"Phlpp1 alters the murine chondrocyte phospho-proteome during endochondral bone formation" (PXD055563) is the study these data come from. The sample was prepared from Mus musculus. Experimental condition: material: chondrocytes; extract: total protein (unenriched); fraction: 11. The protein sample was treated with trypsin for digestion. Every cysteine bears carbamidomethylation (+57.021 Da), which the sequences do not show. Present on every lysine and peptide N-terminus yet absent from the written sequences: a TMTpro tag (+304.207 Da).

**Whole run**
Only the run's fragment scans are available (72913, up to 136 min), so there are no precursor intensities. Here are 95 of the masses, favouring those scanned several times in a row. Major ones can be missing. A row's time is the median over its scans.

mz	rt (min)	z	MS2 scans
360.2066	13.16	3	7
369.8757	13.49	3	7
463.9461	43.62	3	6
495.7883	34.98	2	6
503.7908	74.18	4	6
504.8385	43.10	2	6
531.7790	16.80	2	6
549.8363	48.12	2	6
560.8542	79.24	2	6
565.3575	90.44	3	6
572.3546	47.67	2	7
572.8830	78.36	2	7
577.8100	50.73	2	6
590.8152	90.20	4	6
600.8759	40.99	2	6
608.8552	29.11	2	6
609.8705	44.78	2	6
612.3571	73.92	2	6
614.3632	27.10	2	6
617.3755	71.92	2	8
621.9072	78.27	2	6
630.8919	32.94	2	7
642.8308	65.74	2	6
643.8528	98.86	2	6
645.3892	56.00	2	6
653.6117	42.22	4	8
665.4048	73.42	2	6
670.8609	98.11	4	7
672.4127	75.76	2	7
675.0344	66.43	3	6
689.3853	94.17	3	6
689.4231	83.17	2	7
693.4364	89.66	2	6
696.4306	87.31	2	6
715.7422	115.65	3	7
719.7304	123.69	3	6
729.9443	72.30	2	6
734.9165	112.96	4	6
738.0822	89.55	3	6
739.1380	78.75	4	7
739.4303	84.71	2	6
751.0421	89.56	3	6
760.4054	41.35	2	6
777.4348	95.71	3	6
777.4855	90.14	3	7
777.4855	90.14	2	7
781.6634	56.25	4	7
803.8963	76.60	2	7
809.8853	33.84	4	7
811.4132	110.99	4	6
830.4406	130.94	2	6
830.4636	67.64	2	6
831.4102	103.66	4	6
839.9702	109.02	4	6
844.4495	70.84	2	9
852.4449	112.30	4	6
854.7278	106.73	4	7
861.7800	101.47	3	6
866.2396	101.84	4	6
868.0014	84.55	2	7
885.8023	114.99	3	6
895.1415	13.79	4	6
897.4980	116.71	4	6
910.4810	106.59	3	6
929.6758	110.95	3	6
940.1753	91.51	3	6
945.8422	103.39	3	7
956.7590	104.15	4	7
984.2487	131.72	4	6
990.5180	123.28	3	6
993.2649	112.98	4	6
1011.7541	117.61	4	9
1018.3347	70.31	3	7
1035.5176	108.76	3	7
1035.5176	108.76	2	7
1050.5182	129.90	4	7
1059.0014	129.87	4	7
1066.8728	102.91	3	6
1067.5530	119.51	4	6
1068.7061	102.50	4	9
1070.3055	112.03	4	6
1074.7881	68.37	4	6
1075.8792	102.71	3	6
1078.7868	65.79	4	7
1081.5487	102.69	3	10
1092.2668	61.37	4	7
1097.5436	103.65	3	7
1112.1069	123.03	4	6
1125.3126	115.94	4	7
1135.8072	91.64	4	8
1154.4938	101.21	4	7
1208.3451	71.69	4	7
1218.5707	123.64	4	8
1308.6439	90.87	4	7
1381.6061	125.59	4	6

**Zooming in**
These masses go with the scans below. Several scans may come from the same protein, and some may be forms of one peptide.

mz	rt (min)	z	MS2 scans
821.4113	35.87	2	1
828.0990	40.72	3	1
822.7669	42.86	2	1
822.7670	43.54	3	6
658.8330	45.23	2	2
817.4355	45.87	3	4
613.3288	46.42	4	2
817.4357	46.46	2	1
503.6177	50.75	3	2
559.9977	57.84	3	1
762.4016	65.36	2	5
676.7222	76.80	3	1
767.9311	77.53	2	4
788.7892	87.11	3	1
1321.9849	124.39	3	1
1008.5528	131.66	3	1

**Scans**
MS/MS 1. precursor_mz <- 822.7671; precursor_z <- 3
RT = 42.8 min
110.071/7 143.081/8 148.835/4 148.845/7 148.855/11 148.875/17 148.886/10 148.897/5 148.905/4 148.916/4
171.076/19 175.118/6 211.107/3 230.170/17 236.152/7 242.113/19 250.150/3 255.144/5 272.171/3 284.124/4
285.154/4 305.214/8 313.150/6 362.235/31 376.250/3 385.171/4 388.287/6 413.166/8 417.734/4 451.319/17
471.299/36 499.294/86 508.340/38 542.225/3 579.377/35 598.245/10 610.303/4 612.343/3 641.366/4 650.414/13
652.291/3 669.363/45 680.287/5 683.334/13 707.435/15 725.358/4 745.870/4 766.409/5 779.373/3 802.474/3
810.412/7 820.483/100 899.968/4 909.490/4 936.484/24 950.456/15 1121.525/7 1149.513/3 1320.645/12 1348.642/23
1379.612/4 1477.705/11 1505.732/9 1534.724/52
Fragment assignments: 110.071 -> immonium H; 143.081 -> internal AA; 171.076 -> internal P(+15.99)G; 211.107 -> internal PP(+15.99); 242.113 -> internal P(+15.99)GA; 250.150 -> b2^2; 284.124 -> internal P(+15.99)GP(+15.99); 305.214 -> tag ion; 313.150 -> internal P(+15.99)GAA; 362.235 -> b1; 413.166 -> internal P(+15.99)P(+15.99)GE; 451.319 -> y1; 471.299 -> a2; 499.294 -> b2; 508.340 -> y2; 579.377 -> y3; 598.245 -> internal P(+15.99)P(+15.99)GEQG; 610.303 -> b10^2; 612.343 -> b3; 641.366 -> a4; 650.414 -> y4; 669.363 -> b4; 707.435 -> y5; 766.409 -> b5; 820.483 -> y6; 936.484 -> b7; 1320.645 -> a11; 1348.642 -> b11
Sequence: GHP(+15.99)GPP(+15.99)GP(+15.99)P(+15.99)GEQGLP(+15.99)GAAGK
Assignment confidence: moderate, 75%
Other candidates: none found
Source protein: Collagen alpha-1(XI) chain (Col11a1, Q61245) (or a close relative), if the peptide is right

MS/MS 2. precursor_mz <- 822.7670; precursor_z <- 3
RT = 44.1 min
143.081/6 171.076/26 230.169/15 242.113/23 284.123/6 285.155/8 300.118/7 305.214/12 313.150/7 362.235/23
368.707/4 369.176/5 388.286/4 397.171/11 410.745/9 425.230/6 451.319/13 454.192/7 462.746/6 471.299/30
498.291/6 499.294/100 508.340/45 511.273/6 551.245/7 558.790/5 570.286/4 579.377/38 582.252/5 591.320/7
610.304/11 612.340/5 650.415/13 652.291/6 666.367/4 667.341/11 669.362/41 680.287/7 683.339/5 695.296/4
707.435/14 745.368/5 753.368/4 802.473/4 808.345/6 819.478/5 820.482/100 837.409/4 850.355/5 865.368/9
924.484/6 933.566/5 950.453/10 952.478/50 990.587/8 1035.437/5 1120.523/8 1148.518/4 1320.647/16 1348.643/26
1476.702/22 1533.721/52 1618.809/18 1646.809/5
Fragment assignments: 143.081 -> internal AA; 171.076 -> internal P(+15.99)G; 242.113 -> internal P(+15.99)GA; 284.123 -> internal P(+15.99)GP(+15.99); 300.118 -> internal P(+15.99)GE; 305.214 -> tag ion; 313.150 -> internal P(+15.99)GAA; 362.235 -> b1; 397.171 -> internal P(+15.99)GP(+15.99)P(+15.99); 410.745 -> y6^2; 451.319 -> y1; 454.192 -> internal P(+15.99)GP(+15.99)P(+15.99)G; 471.299 -> a2; 499.294 -> b2; 508.340 -> y2; 551.245 -> internal P(+15.99)GP(+15.99)P(+15.99)GP; 579.377 -> y3; 582.252 -> internal PP(+15.99)GEQG; 610.304 -> b10^2; 612.340 -> b3; 650.415 -> y4; 669.362 -> b4; 707.435 -> y5; 820.482 -> y6; 924.484 -> a7; 933.566 -> y7; 952.478 -> b7; 990.587 -> y8; 1320.647 -> a11; 1348.643 -> b11; 1476.702 -> b12; 1533.721 -> b13; 1618.809 -> a14; 1646.809 -> b14
Sequence: GHP(+15.99)GP(+15.99)P(+15.99)GPP(+15.99)GEQGLP(+15.99)GAAGK
Assignment confidence: moderate, 70%
Other candidates: none found
Source protein: Collagen alpha-1(XI) chain (Col11a1, Q61245) (or a close relative), if the peptide is right

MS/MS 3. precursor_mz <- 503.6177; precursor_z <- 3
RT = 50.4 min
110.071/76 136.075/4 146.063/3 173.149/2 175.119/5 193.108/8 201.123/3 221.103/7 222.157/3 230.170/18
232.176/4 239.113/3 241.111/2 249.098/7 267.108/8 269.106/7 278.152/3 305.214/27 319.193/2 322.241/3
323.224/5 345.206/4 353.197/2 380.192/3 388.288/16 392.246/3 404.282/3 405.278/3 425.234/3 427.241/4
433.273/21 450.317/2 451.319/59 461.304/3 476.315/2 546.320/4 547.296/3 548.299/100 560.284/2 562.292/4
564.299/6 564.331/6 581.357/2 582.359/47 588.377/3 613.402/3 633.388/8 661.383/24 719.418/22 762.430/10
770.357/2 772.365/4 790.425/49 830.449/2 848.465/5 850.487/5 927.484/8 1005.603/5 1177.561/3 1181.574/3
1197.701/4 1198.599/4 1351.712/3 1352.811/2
Fragment assignments: 110.071 -> immonium H; 239.113 -> internal EH-CO; 241.111 -> internal HM-CO; 249.098 -> internal EH-H2O; 267.108 -> internal EH; 269.106 -> internal HM; 305.214 -> tag ion; 380.192 -> internal IEH; 405.278 -> a1; 433.273 -> b1; 451.319 -> y1; 548.299 -> b2; 582.359 -> y2; 633.388 -> a3; 661.383 -> b3; 719.418 -> y3; 762.430 -> a4; 790.425 -> b4; 830.449 -> y4-H2O; 848.465 -> y4; 927.484 -> b5
Sequence: QDIEHMK
Assignment confidence: very high, 99%
Other candidates: none found
Source protein: Collagen alpha-1(XI) chain (Col11a1, Q61245)

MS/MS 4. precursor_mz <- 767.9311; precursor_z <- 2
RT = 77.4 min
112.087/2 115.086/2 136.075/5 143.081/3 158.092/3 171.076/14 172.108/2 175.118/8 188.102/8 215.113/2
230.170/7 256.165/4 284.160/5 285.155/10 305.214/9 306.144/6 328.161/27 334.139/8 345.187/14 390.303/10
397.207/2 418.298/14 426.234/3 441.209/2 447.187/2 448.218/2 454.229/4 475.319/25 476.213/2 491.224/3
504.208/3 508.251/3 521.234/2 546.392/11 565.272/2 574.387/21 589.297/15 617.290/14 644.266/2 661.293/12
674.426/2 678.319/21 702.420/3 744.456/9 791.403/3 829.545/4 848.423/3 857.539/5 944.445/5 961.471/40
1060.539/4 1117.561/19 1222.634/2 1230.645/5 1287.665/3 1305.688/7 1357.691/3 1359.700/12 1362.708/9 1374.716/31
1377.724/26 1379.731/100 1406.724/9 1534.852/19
Fragment assignments: 112.087 -> immonium R-NH3; 136.075 -> immonium Y; 143.081 -> internal P(+15.99)G-CO; 158.092 -> y1-NH3; 171.076 -> internal P(+15.99)G; 175.118 -> y1; 215.113 -> y2-NH3; 284.160 -> internal P(+15.99)GL; 305.214 -> tag ion; 328.161 -> y3-NH3; 334.139 -> internal P(+15.99)GY; 345.187 -> y3; 390.303 -> a1; 397.207 -> internal P(+15.99)GLP(+15.99); 418.298 -> b1; 447.187 -> internal P(+15.99)GYP(+15.99); 454.229 -> internal P(+15.99)GLP(+15.99)G; 475.319 -> b2; 491.224 -> y4-NH3; 504.208 -> internal P(+15.99)GYP(+15.99)G; 508.251 -> y4; 546.392 -> a3; 565.272 -> y5; 574.387 -> b3; 617.290 -> internal P(+15.99)GLP(+15.99)GY; 661.293 -> y6-NH3; 678.319 -> y6; 744.456 -> b5; 791.403 -> y7; 829.545 -> a6; 848.423 -> y8; 857.539 -> b6; 944.445 -> y9-NH3; 961.471 -> y9; 1060.539 -> y10; 1117.561 -> y11; 1534.852 -> precursor
Sequence: LGVP(+15.99)GLP(+15.99)GYP(+15.99)GR
Assignment confidence: moderate, 75%
Other candidates: none found
Source protein: Collagen alpha-1(XI) chain (Col11a1, Q61245) (or a close relative), if the peptide is right

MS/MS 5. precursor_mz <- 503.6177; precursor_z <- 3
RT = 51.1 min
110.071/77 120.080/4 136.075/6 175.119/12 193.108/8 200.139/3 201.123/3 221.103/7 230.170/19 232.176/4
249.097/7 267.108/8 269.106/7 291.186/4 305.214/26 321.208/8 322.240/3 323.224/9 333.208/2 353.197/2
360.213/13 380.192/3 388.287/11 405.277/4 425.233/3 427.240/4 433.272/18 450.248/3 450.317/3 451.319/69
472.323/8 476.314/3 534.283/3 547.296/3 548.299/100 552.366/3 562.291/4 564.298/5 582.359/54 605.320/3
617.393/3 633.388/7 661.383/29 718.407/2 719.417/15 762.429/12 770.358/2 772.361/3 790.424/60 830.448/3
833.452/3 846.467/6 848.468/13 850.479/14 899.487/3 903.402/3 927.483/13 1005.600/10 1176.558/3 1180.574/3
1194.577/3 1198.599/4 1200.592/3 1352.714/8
The same precursor as scan 3. The peaks in common include that scan's b2, b3, b4, b5, y1, y2, y3 and y4.
Fragment assignments: 110.071 -> immonium H; 249.097 -> internal EH-H2O; 267.108 -> internal EH; 269.106 -> internal HM; 305.214 -> tag ion; 360.213 -> y3^2; 380.192 -> internal IEH; 405.277 -> a1; 433.272 -> b1; 451.319 -> y1; 548.299 -> b2; 582.359 -> y2; 633.388 -> a3; 661.383 -> b3; 719.417 -> y3; 762.429 -> a4; 790.424 -> b4; 830.448 -> y4-H2O; 848.468 -> y4; 899.487 -> a5; 927.483 -> b5
Sequence: QDIEHMK
Assignment confidence: very high, 99%
Other candidates: none found
Source protein: Collagen alpha-1(XI) chain (Col11a1, Q61245)

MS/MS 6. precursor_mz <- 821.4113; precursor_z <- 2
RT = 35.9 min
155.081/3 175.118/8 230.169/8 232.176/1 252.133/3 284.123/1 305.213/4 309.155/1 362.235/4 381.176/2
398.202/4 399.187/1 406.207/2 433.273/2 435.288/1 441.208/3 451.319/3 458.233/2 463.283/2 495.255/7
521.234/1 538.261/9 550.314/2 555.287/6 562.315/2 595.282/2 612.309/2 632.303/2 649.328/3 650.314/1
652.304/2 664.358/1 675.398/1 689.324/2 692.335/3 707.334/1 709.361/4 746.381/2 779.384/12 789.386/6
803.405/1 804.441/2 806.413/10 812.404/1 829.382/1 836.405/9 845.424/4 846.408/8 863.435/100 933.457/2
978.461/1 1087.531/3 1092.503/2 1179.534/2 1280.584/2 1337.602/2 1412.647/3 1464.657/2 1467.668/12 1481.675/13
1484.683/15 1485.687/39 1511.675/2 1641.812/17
Fragment assignments: 155.081 -> internal GP; 175.118 -> y1; 252.133 -> internal GPP; 284.123 -> internal PGE; 305.213 -> tag ion; 309.155 -> internal GPPG; 362.235 -> b1; 381.176 -> internal PPGE; 406.207 -> internal PGPPG; 435.288 -> a2; 441.208 -> y4-NH3; 458.233 -> y4; 463.283 -> b2; 538.261 -> y5-NH3; 550.314 -> b3; 555.287 -> y5; 595.282 -> y6-NH3; 612.309 -> y6; 664.358 -> b5; 692.335 -> y7-NH3; 709.361 -> y7; 779.384 -> b6; 789.386 -> y8-NH3; 806.413 -> y8; 812.404 -> precursor-H2O^2; 836.405 -> b7; 845.424 -> y9-H2O; 846.408 -> y9-NH3; 863.435 -> y9; 933.457 -> b8; 978.461 -> y10; 1087.531 -> b10; 1092.503 -> y12; 1179.534 -> y13; 1280.584 -> y14; 1641.812 -> precursor
Sequence: GTSGGDGPPGPPGER
Assignment confidence: very high, 99%
Other candidates: none found
Source protein: Collagen alpha-1(XI) chain (Col11a1, Q61245)

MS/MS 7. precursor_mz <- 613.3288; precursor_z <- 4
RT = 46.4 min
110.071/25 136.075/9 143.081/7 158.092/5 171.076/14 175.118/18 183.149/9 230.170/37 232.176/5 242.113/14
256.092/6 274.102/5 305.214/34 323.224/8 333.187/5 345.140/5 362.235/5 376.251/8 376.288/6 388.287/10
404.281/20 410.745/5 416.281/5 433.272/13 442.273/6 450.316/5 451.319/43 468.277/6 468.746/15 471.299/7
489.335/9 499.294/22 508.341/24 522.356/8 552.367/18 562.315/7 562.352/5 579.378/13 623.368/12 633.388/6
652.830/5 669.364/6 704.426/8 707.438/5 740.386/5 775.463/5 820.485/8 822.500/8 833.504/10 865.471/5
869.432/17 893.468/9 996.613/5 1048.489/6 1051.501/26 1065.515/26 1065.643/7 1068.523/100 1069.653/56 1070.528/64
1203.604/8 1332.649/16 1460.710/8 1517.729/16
Fragment assignments: 110.071 -> immonium H; 242.113 -> internal P(+15.99)GA; 305.214 -> tag ion; 362.235 -> b1; 410.745 -> y6^2; 451.319 -> y1; 468.746 -> b7^2; 471.299 -> a2; 499.294 -> b2; 508.341 -> y2; 562.352 -> y3-NH3; 579.378 -> y3; 633.388 -> y4-NH3; 669.364 -> b4; 707.438 -> y5; 820.485 -> y6; 1203.604 -> b10; 1332.649 -> b11; 1460.710 -> b12; 1517.729 -> b13
Sequence: GHP(+15.99)GPP(+15.99)GPP(+15.99)GEQGLP(+15.99)GAAGK
Assignment confidence: moderate, 65%
Other candidates: none found
Source protein: Collagen alpha-1(XI) chain (Col11a1, Q61245) (or a close relative), if the peptide is right

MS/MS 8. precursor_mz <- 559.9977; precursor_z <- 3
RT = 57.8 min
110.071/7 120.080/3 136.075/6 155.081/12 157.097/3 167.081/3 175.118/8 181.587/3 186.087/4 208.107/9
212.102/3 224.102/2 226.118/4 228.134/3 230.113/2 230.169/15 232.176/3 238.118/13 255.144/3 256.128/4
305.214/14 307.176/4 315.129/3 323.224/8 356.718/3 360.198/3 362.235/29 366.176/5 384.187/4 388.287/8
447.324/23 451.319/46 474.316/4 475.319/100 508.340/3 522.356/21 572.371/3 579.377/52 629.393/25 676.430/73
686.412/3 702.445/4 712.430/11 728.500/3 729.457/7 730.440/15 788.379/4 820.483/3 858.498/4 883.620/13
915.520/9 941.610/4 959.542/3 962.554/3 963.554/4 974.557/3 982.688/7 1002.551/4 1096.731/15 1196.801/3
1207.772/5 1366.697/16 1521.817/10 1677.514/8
Fragment assignments: 155.081 -> internal PG; 186.087 -> internal QG; 212.102 -> internal TQ-H2O; 226.118 -> internal PGA; 230.113 -> internal TQ; 238.118 -> internal PGT-H2O; 256.128 -> internal PGT; 305.214 -> tag ion; 362.235 -> b1; 384.187 -> internal PGTQ; 447.324 -> a2; 451.319 -> y1; 475.319 -> b2; 522.356 -> y2; 572.371 -> b3; 579.377 -> y3; 629.393 -> b4; 676.430 -> y4; 702.445 -> a5; 712.430 -> b5-H2O; 730.440 -> b5; 820.483 -> y6; 858.498 -> b6; 915.520 -> b7; 974.557 -> a8; 1002.551 -> b8
Sequence: GLPGTQGSPGAK
Assignment confidence: very high, 99%
Other candidates: none found
Source protein: Collagen alpha-1(XI) chain (Col11a1, Q61245)

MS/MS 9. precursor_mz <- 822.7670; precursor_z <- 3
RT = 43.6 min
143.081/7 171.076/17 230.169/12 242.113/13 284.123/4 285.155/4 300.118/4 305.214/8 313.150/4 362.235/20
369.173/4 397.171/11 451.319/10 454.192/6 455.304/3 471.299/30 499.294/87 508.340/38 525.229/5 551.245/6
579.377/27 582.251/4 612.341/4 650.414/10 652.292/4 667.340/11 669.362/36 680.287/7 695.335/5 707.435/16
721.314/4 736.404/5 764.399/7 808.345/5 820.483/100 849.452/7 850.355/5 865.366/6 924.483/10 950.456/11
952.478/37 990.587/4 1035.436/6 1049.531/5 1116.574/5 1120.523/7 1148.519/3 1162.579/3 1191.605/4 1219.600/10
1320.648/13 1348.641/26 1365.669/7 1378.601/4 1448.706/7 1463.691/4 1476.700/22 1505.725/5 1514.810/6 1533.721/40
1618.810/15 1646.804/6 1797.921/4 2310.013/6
Fragment assignments: 143.081 -> internal AA; 171.076 -> internal P(+15.99)G; 242.113 -> internal P(+15.99)GA; 284.123 -> internal P(+15.99)GP(+15.99); 300.118 -> internal P(+15.99)GE; 305.214 -> tag ion; 313.150 -> internal P(+15.99)GAA; 362.235 -> b1; 397.171 -> internal P(+15.99)GP(+15.99)P(+15.99); 451.319 -> y1; 454.192 -> internal P(+15.99)GP(+15.99)P(+15.99)G; 471.299 -> a2; 499.294 -> b2; 508.340 -> y2; 525.229 -> internal PP(+15.99)GEQ; 551.245 -> internal P(+15.99)GP(+15.99)P(+15.99)GP; 579.377 -> y3; 582.251 -> internal PP(+15.99)GEQG; 612.341 -> b3; 650.414 -> y4; 669.362 -> b4; 707.435 -> y5; 764.399 -> b5-H2O; 820.483 -> y6; 924.483 -> a7; 952.478 -> b7; 990.587 -> y8; 1049.531 -> b8; 1162.579 -> b9; 1191.605 -> a10; 1219.600 -> b10; 1320.648 -> a11; 1348.641 -> b11; 1448.706 -> a12; 1476.700 -> b12; 1505.725 -> a13; 1514.810 -> y13; 1533.721 -> b13; 1618.810 -> a14; 1646.804 -> b14; 1797.921 -> y16
Sequence: GHP(+15.99)GP(+15.99)P(+15.99)GPP(+15.99)GEQGLP(+15.99)GAAGK
Assignment confidence: moderate, 75%
Other candidates: none found
Source protein: Collagen alpha-1(XI) chain (Col11a1, Q61245) (or a close relative), if the peptide is right

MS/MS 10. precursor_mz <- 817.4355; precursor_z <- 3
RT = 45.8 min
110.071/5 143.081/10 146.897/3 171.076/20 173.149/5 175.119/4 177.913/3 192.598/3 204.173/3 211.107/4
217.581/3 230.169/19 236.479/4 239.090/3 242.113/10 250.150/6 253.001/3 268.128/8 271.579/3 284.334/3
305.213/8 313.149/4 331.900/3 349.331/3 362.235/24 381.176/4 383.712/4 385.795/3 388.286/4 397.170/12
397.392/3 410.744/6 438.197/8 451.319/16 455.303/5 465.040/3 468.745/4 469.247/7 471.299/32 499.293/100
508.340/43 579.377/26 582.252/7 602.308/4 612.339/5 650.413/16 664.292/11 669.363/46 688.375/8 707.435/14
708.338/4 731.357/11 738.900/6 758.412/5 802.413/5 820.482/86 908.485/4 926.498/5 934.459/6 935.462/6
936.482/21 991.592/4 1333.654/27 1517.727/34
Fragment assignments: 110.071 -> immonium H; 143.081 -> internal AA; 171.076 -> internal P(+15.99)G; 211.107 -> internal PP(+15.99); 242.113 -> internal P(+15.99)GA; 250.150 -> b2^2; 268.128 -> internal P(+15.99)GP; 305.213 -> tag ion; 313.149 -> internal P(+15.99)GAA; 362.235 -> b1; 381.176 -> internal P(+15.99)GPP(+15.99); 383.712 -> b5^2; 397.170 -> internal PP(+15.99)GE; 410.744 -> y6^2; 438.197 -> internal P(+15.99)GPP(+15.99)G; 451.319 -> y1; 468.745 -> b7^2; 471.299 -> a2; 499.293 -> b2; 508.340 -> y2; 579.377 -> y3; 582.252 -> internal PP(+15.99)GEQG; 602.308 -> b10^2; 612.339 -> b3; 650.413 -> y4; 669.363 -> b4; 707.435 -> y5; 820.482 -> y6; 908.485 -> a7; 936.482 -> b7; 1517.727 -> b13
Sequence: GHP(+15.99)GPP(+15.99)GPP(+15.99)GEQGLP(+15.99)GAAGK
Assignment confidence: moderate, 70%
Other candidates: none found
Source protein: Collagen alpha-1(XI) chain (Col11a1, Q61245) (or a close relative), if the peptide is right

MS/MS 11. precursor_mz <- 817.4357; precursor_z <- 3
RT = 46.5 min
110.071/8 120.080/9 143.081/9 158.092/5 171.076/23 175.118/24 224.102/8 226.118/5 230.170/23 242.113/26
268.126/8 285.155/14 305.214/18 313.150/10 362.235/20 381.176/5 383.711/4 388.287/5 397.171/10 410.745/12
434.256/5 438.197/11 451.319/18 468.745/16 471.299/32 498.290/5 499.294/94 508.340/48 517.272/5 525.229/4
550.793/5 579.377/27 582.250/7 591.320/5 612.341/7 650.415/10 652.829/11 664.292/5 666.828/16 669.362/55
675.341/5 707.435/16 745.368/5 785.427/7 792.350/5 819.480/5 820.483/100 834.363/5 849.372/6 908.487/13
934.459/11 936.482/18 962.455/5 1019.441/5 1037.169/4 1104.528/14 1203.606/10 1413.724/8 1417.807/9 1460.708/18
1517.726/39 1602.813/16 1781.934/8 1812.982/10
Fragment assignments: 110.071 -> immonium H; 143.081 -> internal AA; 171.076 -> internal P(+15.99)G; 242.113 -> internal P(+15.99)GA; 268.126 -> internal P(+15.99)GP; 305.214 -> tag ion; 313.150 -> internal P(+15.99)GAA; 362.235 -> b1; 381.176 -> internal P(+15.99)GPP(+15.99); 383.711 -> b5^2; 397.171 -> internal PP(+15.99)GE; 410.745 -> y6^2; 438.197 -> internal P(+15.99)GPP(+15.99)G; 451.319 -> y1; 468.745 -> b7^2; 471.299 -> a2; 499.294 -> b2; 508.340 -> y2; 517.272 -> b8^2; 525.229 -> internal PP(+15.99)GEQ; 579.377 -> y3; 582.250 -> internal PP(+15.99)GEQG; 612.341 -> b3; 650.415 -> y4; 666.828 -> b11^2; 669.362 -> b4; 707.435 -> y5; 820.483 -> y6; 908.487 -> a7; 936.482 -> b7; 1203.606 -> b10; 1460.708 -> b12; 1517.726 -> b13; 1781.934 -> y16
Sequence: GHP(+15.99)GPP(+15.99)GPP(+15.99)GEQGLP(+15.99)GAAGK
Assignment confidence: moderate, 75%
Other candidates: none found
Source protein: Collagen alpha-1(XI) chain (Col11a1, Q61245) (or a close relative), if the peptide is right

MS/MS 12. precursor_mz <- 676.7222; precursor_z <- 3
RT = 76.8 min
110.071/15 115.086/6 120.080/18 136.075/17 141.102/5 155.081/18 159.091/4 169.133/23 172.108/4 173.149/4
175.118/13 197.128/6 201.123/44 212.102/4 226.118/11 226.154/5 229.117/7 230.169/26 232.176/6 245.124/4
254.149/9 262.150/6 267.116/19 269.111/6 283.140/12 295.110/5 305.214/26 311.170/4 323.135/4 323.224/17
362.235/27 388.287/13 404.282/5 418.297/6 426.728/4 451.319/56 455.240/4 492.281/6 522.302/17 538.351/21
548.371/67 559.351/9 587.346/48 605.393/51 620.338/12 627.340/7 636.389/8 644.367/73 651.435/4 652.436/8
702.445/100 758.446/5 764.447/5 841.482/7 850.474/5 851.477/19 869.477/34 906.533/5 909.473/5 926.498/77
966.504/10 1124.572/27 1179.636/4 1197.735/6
Fragment assignments: 120.080 -> immonium F; 155.081 -> internal GP; 169.133 -> internal PV-CO; 197.128 -> internal PV; 226.118 -> internal PQ; 254.149 -> internal GPV; 283.140 -> internal PQG; 305.214 -> tag ion; 311.170 -> internal GPVG; 362.235 -> b1; 451.319 -> y1; 548.371 -> y2; 559.351 -> a3; 587.346 -> b3; 605.393 -> y3; 627.340 -> b4-NH3; 644.367 -> b4; 702.445 -> y4; 841.482 -> a6; 869.477 -> b6; 906.533 -> y6; 909.473 -> b7-NH3; 926.498 -> b7; 1179.636 -> b10
Sequence: GPQGPQGPVGFPGPK
Assignment confidence: very high, 99%
Other candidates: none found
Source protein: Collagen alpha-1(XI) chain (Col11a1, Q61245)

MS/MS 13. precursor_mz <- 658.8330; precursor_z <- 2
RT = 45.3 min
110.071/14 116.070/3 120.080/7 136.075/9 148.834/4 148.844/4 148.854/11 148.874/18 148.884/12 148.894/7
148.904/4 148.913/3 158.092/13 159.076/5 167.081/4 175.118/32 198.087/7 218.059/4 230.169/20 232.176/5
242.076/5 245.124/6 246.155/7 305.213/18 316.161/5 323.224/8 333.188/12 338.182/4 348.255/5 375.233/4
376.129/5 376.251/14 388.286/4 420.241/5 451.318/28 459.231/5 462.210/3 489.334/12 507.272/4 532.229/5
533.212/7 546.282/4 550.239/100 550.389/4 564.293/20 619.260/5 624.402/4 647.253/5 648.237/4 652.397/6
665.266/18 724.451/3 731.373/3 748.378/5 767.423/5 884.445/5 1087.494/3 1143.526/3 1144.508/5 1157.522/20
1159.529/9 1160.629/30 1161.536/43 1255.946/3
Fragment assignments: 136.075 -> immonium Y; 158.092 -> y1-NH3; 159.076 -> internal AS; 175.118 -> y1; 218.059 -> internal GC; 245.124 -> y2-NH3; 305.213 -> tag ion; 316.161 -> y3-NH3; 333.188 -> y3; 348.255 -> a1; 376.129 -> internal GCAS; 376.251 -> b1; 489.334 -> b2; 532.229 -> y5-H2O; 533.212 -> y5-NH3; 550.239 -> y5; 624.402 -> a3; 647.253 -> y6-H2O; 648.237 -> y6-NH3; 652.397 -> b3; 665.266 -> y6; 767.423 -> b4
Sequence: ALYDGCASR
Assignment confidence: very high, 99%
Other candidates: none found
Source protein: Collagen alpha-1(XI) chain (Col11a1, Q61245)

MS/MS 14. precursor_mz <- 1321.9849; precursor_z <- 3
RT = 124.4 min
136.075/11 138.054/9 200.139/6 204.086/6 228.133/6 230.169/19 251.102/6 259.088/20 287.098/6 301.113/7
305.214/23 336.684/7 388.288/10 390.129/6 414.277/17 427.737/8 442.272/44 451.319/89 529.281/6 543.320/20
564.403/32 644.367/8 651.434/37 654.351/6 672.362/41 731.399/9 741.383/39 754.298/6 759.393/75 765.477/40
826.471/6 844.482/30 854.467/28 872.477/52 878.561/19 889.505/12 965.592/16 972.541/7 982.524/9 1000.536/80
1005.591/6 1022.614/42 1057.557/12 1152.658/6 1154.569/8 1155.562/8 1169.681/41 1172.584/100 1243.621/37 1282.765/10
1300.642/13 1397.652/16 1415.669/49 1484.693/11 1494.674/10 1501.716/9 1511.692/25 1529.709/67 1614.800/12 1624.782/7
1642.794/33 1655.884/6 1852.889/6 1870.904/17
Fragment assignments: 136.075 -> immonium Y; 200.139 -> internal NI-CO; 228.133 -> internal NI; 251.102 -> internal YS; 287.098 -> internal GDN; 301.113 -> internal QGD; 305.214 -> tag ion; 336.684 -> b3^2; 390.129 -> internal MEE; 414.277 -> a1; 427.737 -> b5-H2O^2; 442.272 -> b1; 451.319 -> y1; 529.281 -> b7^2; 543.320 -> b2; 564.403 -> y2; 644.367 -> a3; 651.434 -> y3; 654.351 -> b3-H2O; 672.362 -> b3; 731.399 -> a4; 741.383 -> b4-H2O; 759.393 -> b4; 765.477 -> y4; 844.482 -> a5; 854.467 -> b5-H2O; 872.477 -> b5; 878.561 -> y5; 965.592 -> y6; 972.541 -> a6; 982.524 -> b6-H2O; 1000.536 -> b6; 1005.591 -> y7-NH3; 1022.614 -> y7; 1057.557 -> b7; 1152.658 -> y8-NH3; 1154.569 -> b8-H2O; 1155.562 -> b8-NH3; 1169.681 -> y8; 1172.584 -> b8; 1243.621 -> b9; 1282.765 -> y9; 1300.642 -> b10; 1397.652 -> b11-H2O; 1415.669 -> b11; 1501.716 -> a12; 1511.692 -> b12-H2O; 1529.709 -> b12; 1614.800 -> a13; 1624.782 -> b13-H2O; 1642.794 -> b13; 1852.889 -> b15-H2O; 1870.904 -> b15
Sequence: HTESIQGDAGDNILDYSDGMEEIFGSLNSLK
Assignment confidence: very high, 99%
Other candidates: none found
Source protein: Collagen alpha-1(XI) chain (Col11a1, Q61245)

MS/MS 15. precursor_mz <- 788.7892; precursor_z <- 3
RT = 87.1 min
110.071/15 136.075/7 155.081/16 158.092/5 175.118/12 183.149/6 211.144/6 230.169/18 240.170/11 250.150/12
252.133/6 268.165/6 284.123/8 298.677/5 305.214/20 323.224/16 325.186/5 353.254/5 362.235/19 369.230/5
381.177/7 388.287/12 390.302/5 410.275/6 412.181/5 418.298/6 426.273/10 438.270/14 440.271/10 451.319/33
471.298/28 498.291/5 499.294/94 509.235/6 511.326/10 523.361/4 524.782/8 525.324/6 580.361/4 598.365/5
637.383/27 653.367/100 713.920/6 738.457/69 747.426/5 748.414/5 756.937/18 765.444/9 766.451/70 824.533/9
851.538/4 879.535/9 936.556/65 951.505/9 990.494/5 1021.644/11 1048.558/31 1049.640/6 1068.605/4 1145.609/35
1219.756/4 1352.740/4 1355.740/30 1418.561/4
Fragment assignments: 110.071 -> immonium H; 155.081 -> internal PG; 250.150 -> b2^2; 252.133 -> internal GPP; 268.165 -> internal PGL; 284.123 -> internal PGE; 298.677 -> b3^2; 305.214 -> tag ion; 362.235 -> b1; 381.177 -> internal PPGE; 412.181 -> internal PGEQ; 438.270 -> internal PGLIG; 440.271 -> b6^2; 451.319 -> y1; 471.298 -> a2; 499.294 -> b2; 509.235 -> internal PPGEQ; 524.782 -> y7^2; 525.324 -> b8^2; 580.361 -> y2; 637.383 -> y3; 653.367 -> b4; 738.457 -> a5; 747.426 -> y4-H2O; 748.414 -> y4-NH3; 765.444 -> y4; 766.451 -> b5; 851.538 -> a6; 879.535 -> b6; 936.556 -> b7; 951.505 -> y6; 1021.644 -> a8; 1048.558 -> y7; 1049.640 -> b8; 1145.609 -> y8; 1219.756 -> b10
Sequence: GHPGLIGLIGPPGEQGEK
Assignment confidence: very high, 99%
Other candidates: none found
Source protein: Collagen alpha-1(XI) chain (Col11a1, Q61245) (or a close relative)

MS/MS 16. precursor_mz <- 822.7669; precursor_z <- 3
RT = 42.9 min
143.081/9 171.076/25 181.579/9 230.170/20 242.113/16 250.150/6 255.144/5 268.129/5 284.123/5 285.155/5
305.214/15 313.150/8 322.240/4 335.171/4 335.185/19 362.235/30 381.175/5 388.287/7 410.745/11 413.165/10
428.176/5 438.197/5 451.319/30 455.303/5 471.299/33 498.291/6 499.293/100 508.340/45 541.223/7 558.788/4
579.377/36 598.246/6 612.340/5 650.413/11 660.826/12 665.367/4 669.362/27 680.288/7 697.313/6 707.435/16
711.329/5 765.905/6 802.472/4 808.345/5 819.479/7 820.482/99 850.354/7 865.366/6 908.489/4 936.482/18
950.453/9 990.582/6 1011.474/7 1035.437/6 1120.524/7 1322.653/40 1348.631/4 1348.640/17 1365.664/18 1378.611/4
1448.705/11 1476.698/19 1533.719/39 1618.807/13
Fragment assignments: 143.081 -> internal AA; 171.076 -> internal P(+15.99)G; 242.113 -> internal P(+15.99)GA; 250.150 -> b2^2; 268.129 -> internal P(+15.99)GP; 284.123 -> internal P(+15.99)GP(+15.99); 305.214 -> tag ion; 313.150 -> internal P(+15.99)GAA; 335.185 -> b4^2; 362.235 -> b1; 381.175 -> internal P(+15.99)GPP(+15.99); 410.745 -> y6^2; 413.165 -> internal P(+15.99)P(+15.99)GE; 428.176 -> internal P(+15.99)GEQ; 438.197 -> internal P(+15.99)GPP(+15.99)G; 451.319 -> y1; 471.299 -> a2; 499.293 -> b2; 508.340 -> y2; 541.223 -> internal P(+15.99)P(+15.99)GEQ; 579.377 -> y3; 598.246 -> internal P(+15.99)P(+15.99)GEQG; 612.340 -> b3; 650.413 -> y4; 669.362 -> b4; 707.435 -> y5; 765.905 -> y13^2; 820.482 -> y6; 908.489 -> a7; 936.482 -> b7; 990.582 -> y8; 1348.640 -> b11; 1448.705 -> a12; 1476.698 -> b12; 1533.719 -> b13
Sequence: GHP(+15.99)GPP(+15.99)GP(+15.99)P(+15.99)GEQGLP(+15.99)GAAGK
Assignment confidence: moderate, 70%
Other candidates: none found
Source protein: Collagen alpha-1(XI) chain (Col11a1, Q61245) (or a close relative), if the peptide is right

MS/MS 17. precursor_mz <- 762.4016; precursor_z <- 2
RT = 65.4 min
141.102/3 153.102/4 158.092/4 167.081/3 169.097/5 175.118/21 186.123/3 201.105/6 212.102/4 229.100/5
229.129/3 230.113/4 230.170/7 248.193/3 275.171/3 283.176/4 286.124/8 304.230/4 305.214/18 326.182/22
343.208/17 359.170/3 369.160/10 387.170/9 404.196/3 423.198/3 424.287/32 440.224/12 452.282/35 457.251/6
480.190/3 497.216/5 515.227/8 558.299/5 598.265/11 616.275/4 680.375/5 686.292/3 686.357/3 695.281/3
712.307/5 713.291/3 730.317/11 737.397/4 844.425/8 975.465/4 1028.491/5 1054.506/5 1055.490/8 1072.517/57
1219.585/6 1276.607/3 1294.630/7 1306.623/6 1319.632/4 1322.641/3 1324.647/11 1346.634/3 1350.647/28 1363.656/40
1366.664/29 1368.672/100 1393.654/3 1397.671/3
Fragment assignments: 158.092 -> y1-NH3; 175.118 -> y1; 229.129 -> y2-NH3; 286.124 -> internal PMG; 305.214 -> tag ion; 326.182 -> y3-NH3; 343.208 -> y3; 387.170 -> internal PMGT; 424.287 -> a1; 440.224 -> y4-NH3; 452.282 -> b1; 457.251 -> y4; 515.227 -> internal PMGTQ; 558.299 -> y5; 616.275 -> internal PMGTQT; 680.375 -> b3; 686.357 -> y6; 737.397 -> b4; 844.425 -> y8; 975.465 -> y9; 1054.506 -> y10-H2O; 1055.490 -> y10-NH3; 1072.517 -> y10
Sequence: FPMGTQTNPAR
Assignment confidence: very high, 99%
Other candidates: none found
Source protein: Collagen alpha-1(XI) chain (Col11a1, Q61245)

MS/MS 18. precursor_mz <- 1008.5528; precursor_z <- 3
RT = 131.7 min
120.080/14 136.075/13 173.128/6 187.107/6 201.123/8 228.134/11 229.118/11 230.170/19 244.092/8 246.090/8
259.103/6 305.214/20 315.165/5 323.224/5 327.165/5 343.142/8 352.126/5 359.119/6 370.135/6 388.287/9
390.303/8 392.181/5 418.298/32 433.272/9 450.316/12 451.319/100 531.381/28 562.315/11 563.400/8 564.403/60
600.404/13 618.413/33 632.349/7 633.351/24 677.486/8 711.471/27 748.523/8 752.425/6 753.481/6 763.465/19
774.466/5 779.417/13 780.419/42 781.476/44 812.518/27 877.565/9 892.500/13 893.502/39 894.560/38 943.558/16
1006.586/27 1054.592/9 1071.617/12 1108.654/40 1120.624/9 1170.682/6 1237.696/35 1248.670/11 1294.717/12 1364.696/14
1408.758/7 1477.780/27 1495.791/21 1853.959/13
Fragment assignments: 120.080 -> immonium F; 136.075 -> immonium Y; 173.128 -> internal LS-CO; 201.123 -> internal LS; 228.134 -> internal IN; 229.118 -> internal LD; 246.090 -> internal NM; 259.103 -> internal GNS; 305.214 -> tag ion; 315.165 -> internal NSI; 390.303 -> a1; 392.181 -> internal YLD; 418.298 -> b1; 451.319 -> y1; 531.381 -> b2; 564.403 -> y2; 600.404 -> b3-H2O; 618.413 -> b3; 711.471 -> y3; 753.481 -> a4; 763.465 -> b4-H2O; 781.476 -> b4; 812.518 -> y4; 894.560 -> b5; 943.558 -> y5; 1054.592 -> y6-NH3; 1071.617 -> y6; 1108.654 -> b7; 1170.682 -> y7; 1237.696 -> b8; 1294.717 -> b9; 1408.758 -> b10; 1477.780 -> b11-H2O; 1495.791 -> b11; 1853.959 -> b14
Sequence: LLSYLDVEGNSINMVQMTFLK
Assignment confidence: very high, 99%
Other candidates: none found
Source protein: Collagen alpha-1(XI) chain (Col11a1, Q61245)

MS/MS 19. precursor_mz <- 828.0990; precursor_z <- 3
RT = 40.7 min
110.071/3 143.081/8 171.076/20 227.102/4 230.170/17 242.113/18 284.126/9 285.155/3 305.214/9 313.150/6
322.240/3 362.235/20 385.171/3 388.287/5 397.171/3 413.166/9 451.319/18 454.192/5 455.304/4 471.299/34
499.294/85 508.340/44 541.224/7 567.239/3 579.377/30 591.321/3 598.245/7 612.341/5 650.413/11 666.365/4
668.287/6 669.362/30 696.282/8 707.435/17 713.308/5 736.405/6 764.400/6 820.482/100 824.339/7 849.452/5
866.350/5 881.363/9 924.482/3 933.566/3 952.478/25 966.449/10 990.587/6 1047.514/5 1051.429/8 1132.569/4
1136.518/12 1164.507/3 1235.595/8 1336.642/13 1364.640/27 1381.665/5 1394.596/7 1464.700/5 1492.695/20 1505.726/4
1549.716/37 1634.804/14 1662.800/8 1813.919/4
Fragment assignments: 110.071 -> immonium H; 143.081 -> internal AA; 171.076 -> internal P(+15.99)G; 227.102 -> internal P(+15.99)P(+15.99); 242.113 -> internal P(+15.99)GA; 284.126 -> internal P(+15.99)GP(+15.99); 305.214 -> tag ion; 313.150 -> internal P(+15.99)GAA; 362.235 -> b1; 397.171 -> internal P(+15.99)GP(+15.99)P(+15.99); 413.166 -> internal P(+15.99)P(+15.99)GE; 451.319 -> y1; 454.192 -> internal P(+15.99)GP(+15.99)P(+15.99)G; 471.299 -> a2; 499.294 -> b2; 508.340 -> y2; 541.224 -> internal P(+15.99)P(+15.99)GEQ; 567.239 -> internal P(+15.99)GP(+15.99)P(+15.99)GP(+15.99); 579.377 -> y3; 598.245 -> internal P(+15.99)P(+15.99)GEQG; 612.341 -> b3; 650.413 -> y4; 669.362 -> b4; 707.435 -> y5; 764.400 -> b5-H2O; 820.482 -> y6; 924.482 -> a7; 933.566 -> y7; 952.478 -> b7; 990.587 -> y8; 1047.514 -> b8-H2O; 1235.595 -> b10; 1336.642 -> a11; 1364.640 -> b11; 1464.700 -> a12; 1492.695 -> b12; 1549.716 -> b13; 1634.804 -> a14; 1662.800 -> b14; 1813.919 -> y16
Sequence: GHP(+15.99)GP(+15.99)P(+15.99)GP(+15.99)P(+15.99)GEQGLP(+15.99)GAAGK
Assignment confidence: moderate, 75%
Other candidates: none found
Source protein: Collagen alpha-1(XI) chain (Col11a1, Q61245) (or a close relative), if the peptide is right

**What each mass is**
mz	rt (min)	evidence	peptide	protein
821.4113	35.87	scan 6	GTSGGDGPPGPPGER	Col11a1
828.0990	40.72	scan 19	GHP(+15.99)GP(+15.99)P(+15.99)GP(+15.99)P(+15.99)GEQGLP(+15.99)GAAGK (uncertain)	Col11a1 (or a close relative), if the peptide is right
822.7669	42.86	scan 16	GHP(+15.99)GPP(+15.99)GP(+15.99)P(+15.99)GEQGLP(+15.99)GAAGK (uncertain)	Col11a1 (or a close relative), if the peptide is right
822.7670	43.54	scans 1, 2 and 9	GHP(+15.99)GP(+15.99)P(+15.99)GPP(+15.99)GEQGLP(+15.99)GAAGK (uncertain)	Col11a1 (or a close relative), if the peptide is right
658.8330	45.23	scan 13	ALYDGCASR	Col11a1
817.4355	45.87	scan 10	GHP(+15.99)GPP(+15.99)GPP(+15.99)GEQGLP(+15.99)GAAGK (uncertain)	Col11a1 (or a close relative), if the peptide is right
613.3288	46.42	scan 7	GHP(+15.99)GPP(+15.99)GPP(+15.99)GEQGLP(+15.99)GAAGK (uncertain)	Col11a1 (or a close relative), if the peptide is right
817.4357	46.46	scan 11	GHP(+15.99)GPP(+15.99)GPP(+15.99)GEQGLP(+15.99)GAAGK (uncertain)	Col11a1 (or a close relative), if the peptide is right
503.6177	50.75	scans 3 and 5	QDIEHMK	Col11a1
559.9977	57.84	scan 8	GLPGTQGSPGAK	Col11a1
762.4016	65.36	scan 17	FPMGTQTNPAR	Col11a1
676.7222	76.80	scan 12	GPQGPQGPVGFPGPK	Col11a1
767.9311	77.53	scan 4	LGVP(+15.99)GLP(+15.99)GYP(+15.99)GR (uncertain)	Col11a1 (or a close relative), if the peptide is right
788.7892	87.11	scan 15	GHPGLIGLIGPPGEQGEK	Col11a1 (or a close relative)
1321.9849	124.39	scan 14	HTESIQGDAGDNILDYSDGMEEIFGSLNSLK	Col11a1
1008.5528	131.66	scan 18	LLSYLDVEGNSINMVQMTFLK	Col11a1

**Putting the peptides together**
- Scans 3, 5, 6, 8, 12, 13, 14, 15, 17 and 18: 9 peptides of Collagen alpha-1(XI) chain (Col11a1, Q61245). These scans cover residues 902-931, 1451-1468, 1472-1483, 1555-1603, 1678-1698 and 1750-1758 of its 1804 residues. 1 of the peptides could also come from a close relative. Scans 1, 2, 4, 7, 9, 10, 11, 16 and 19 may belong here too.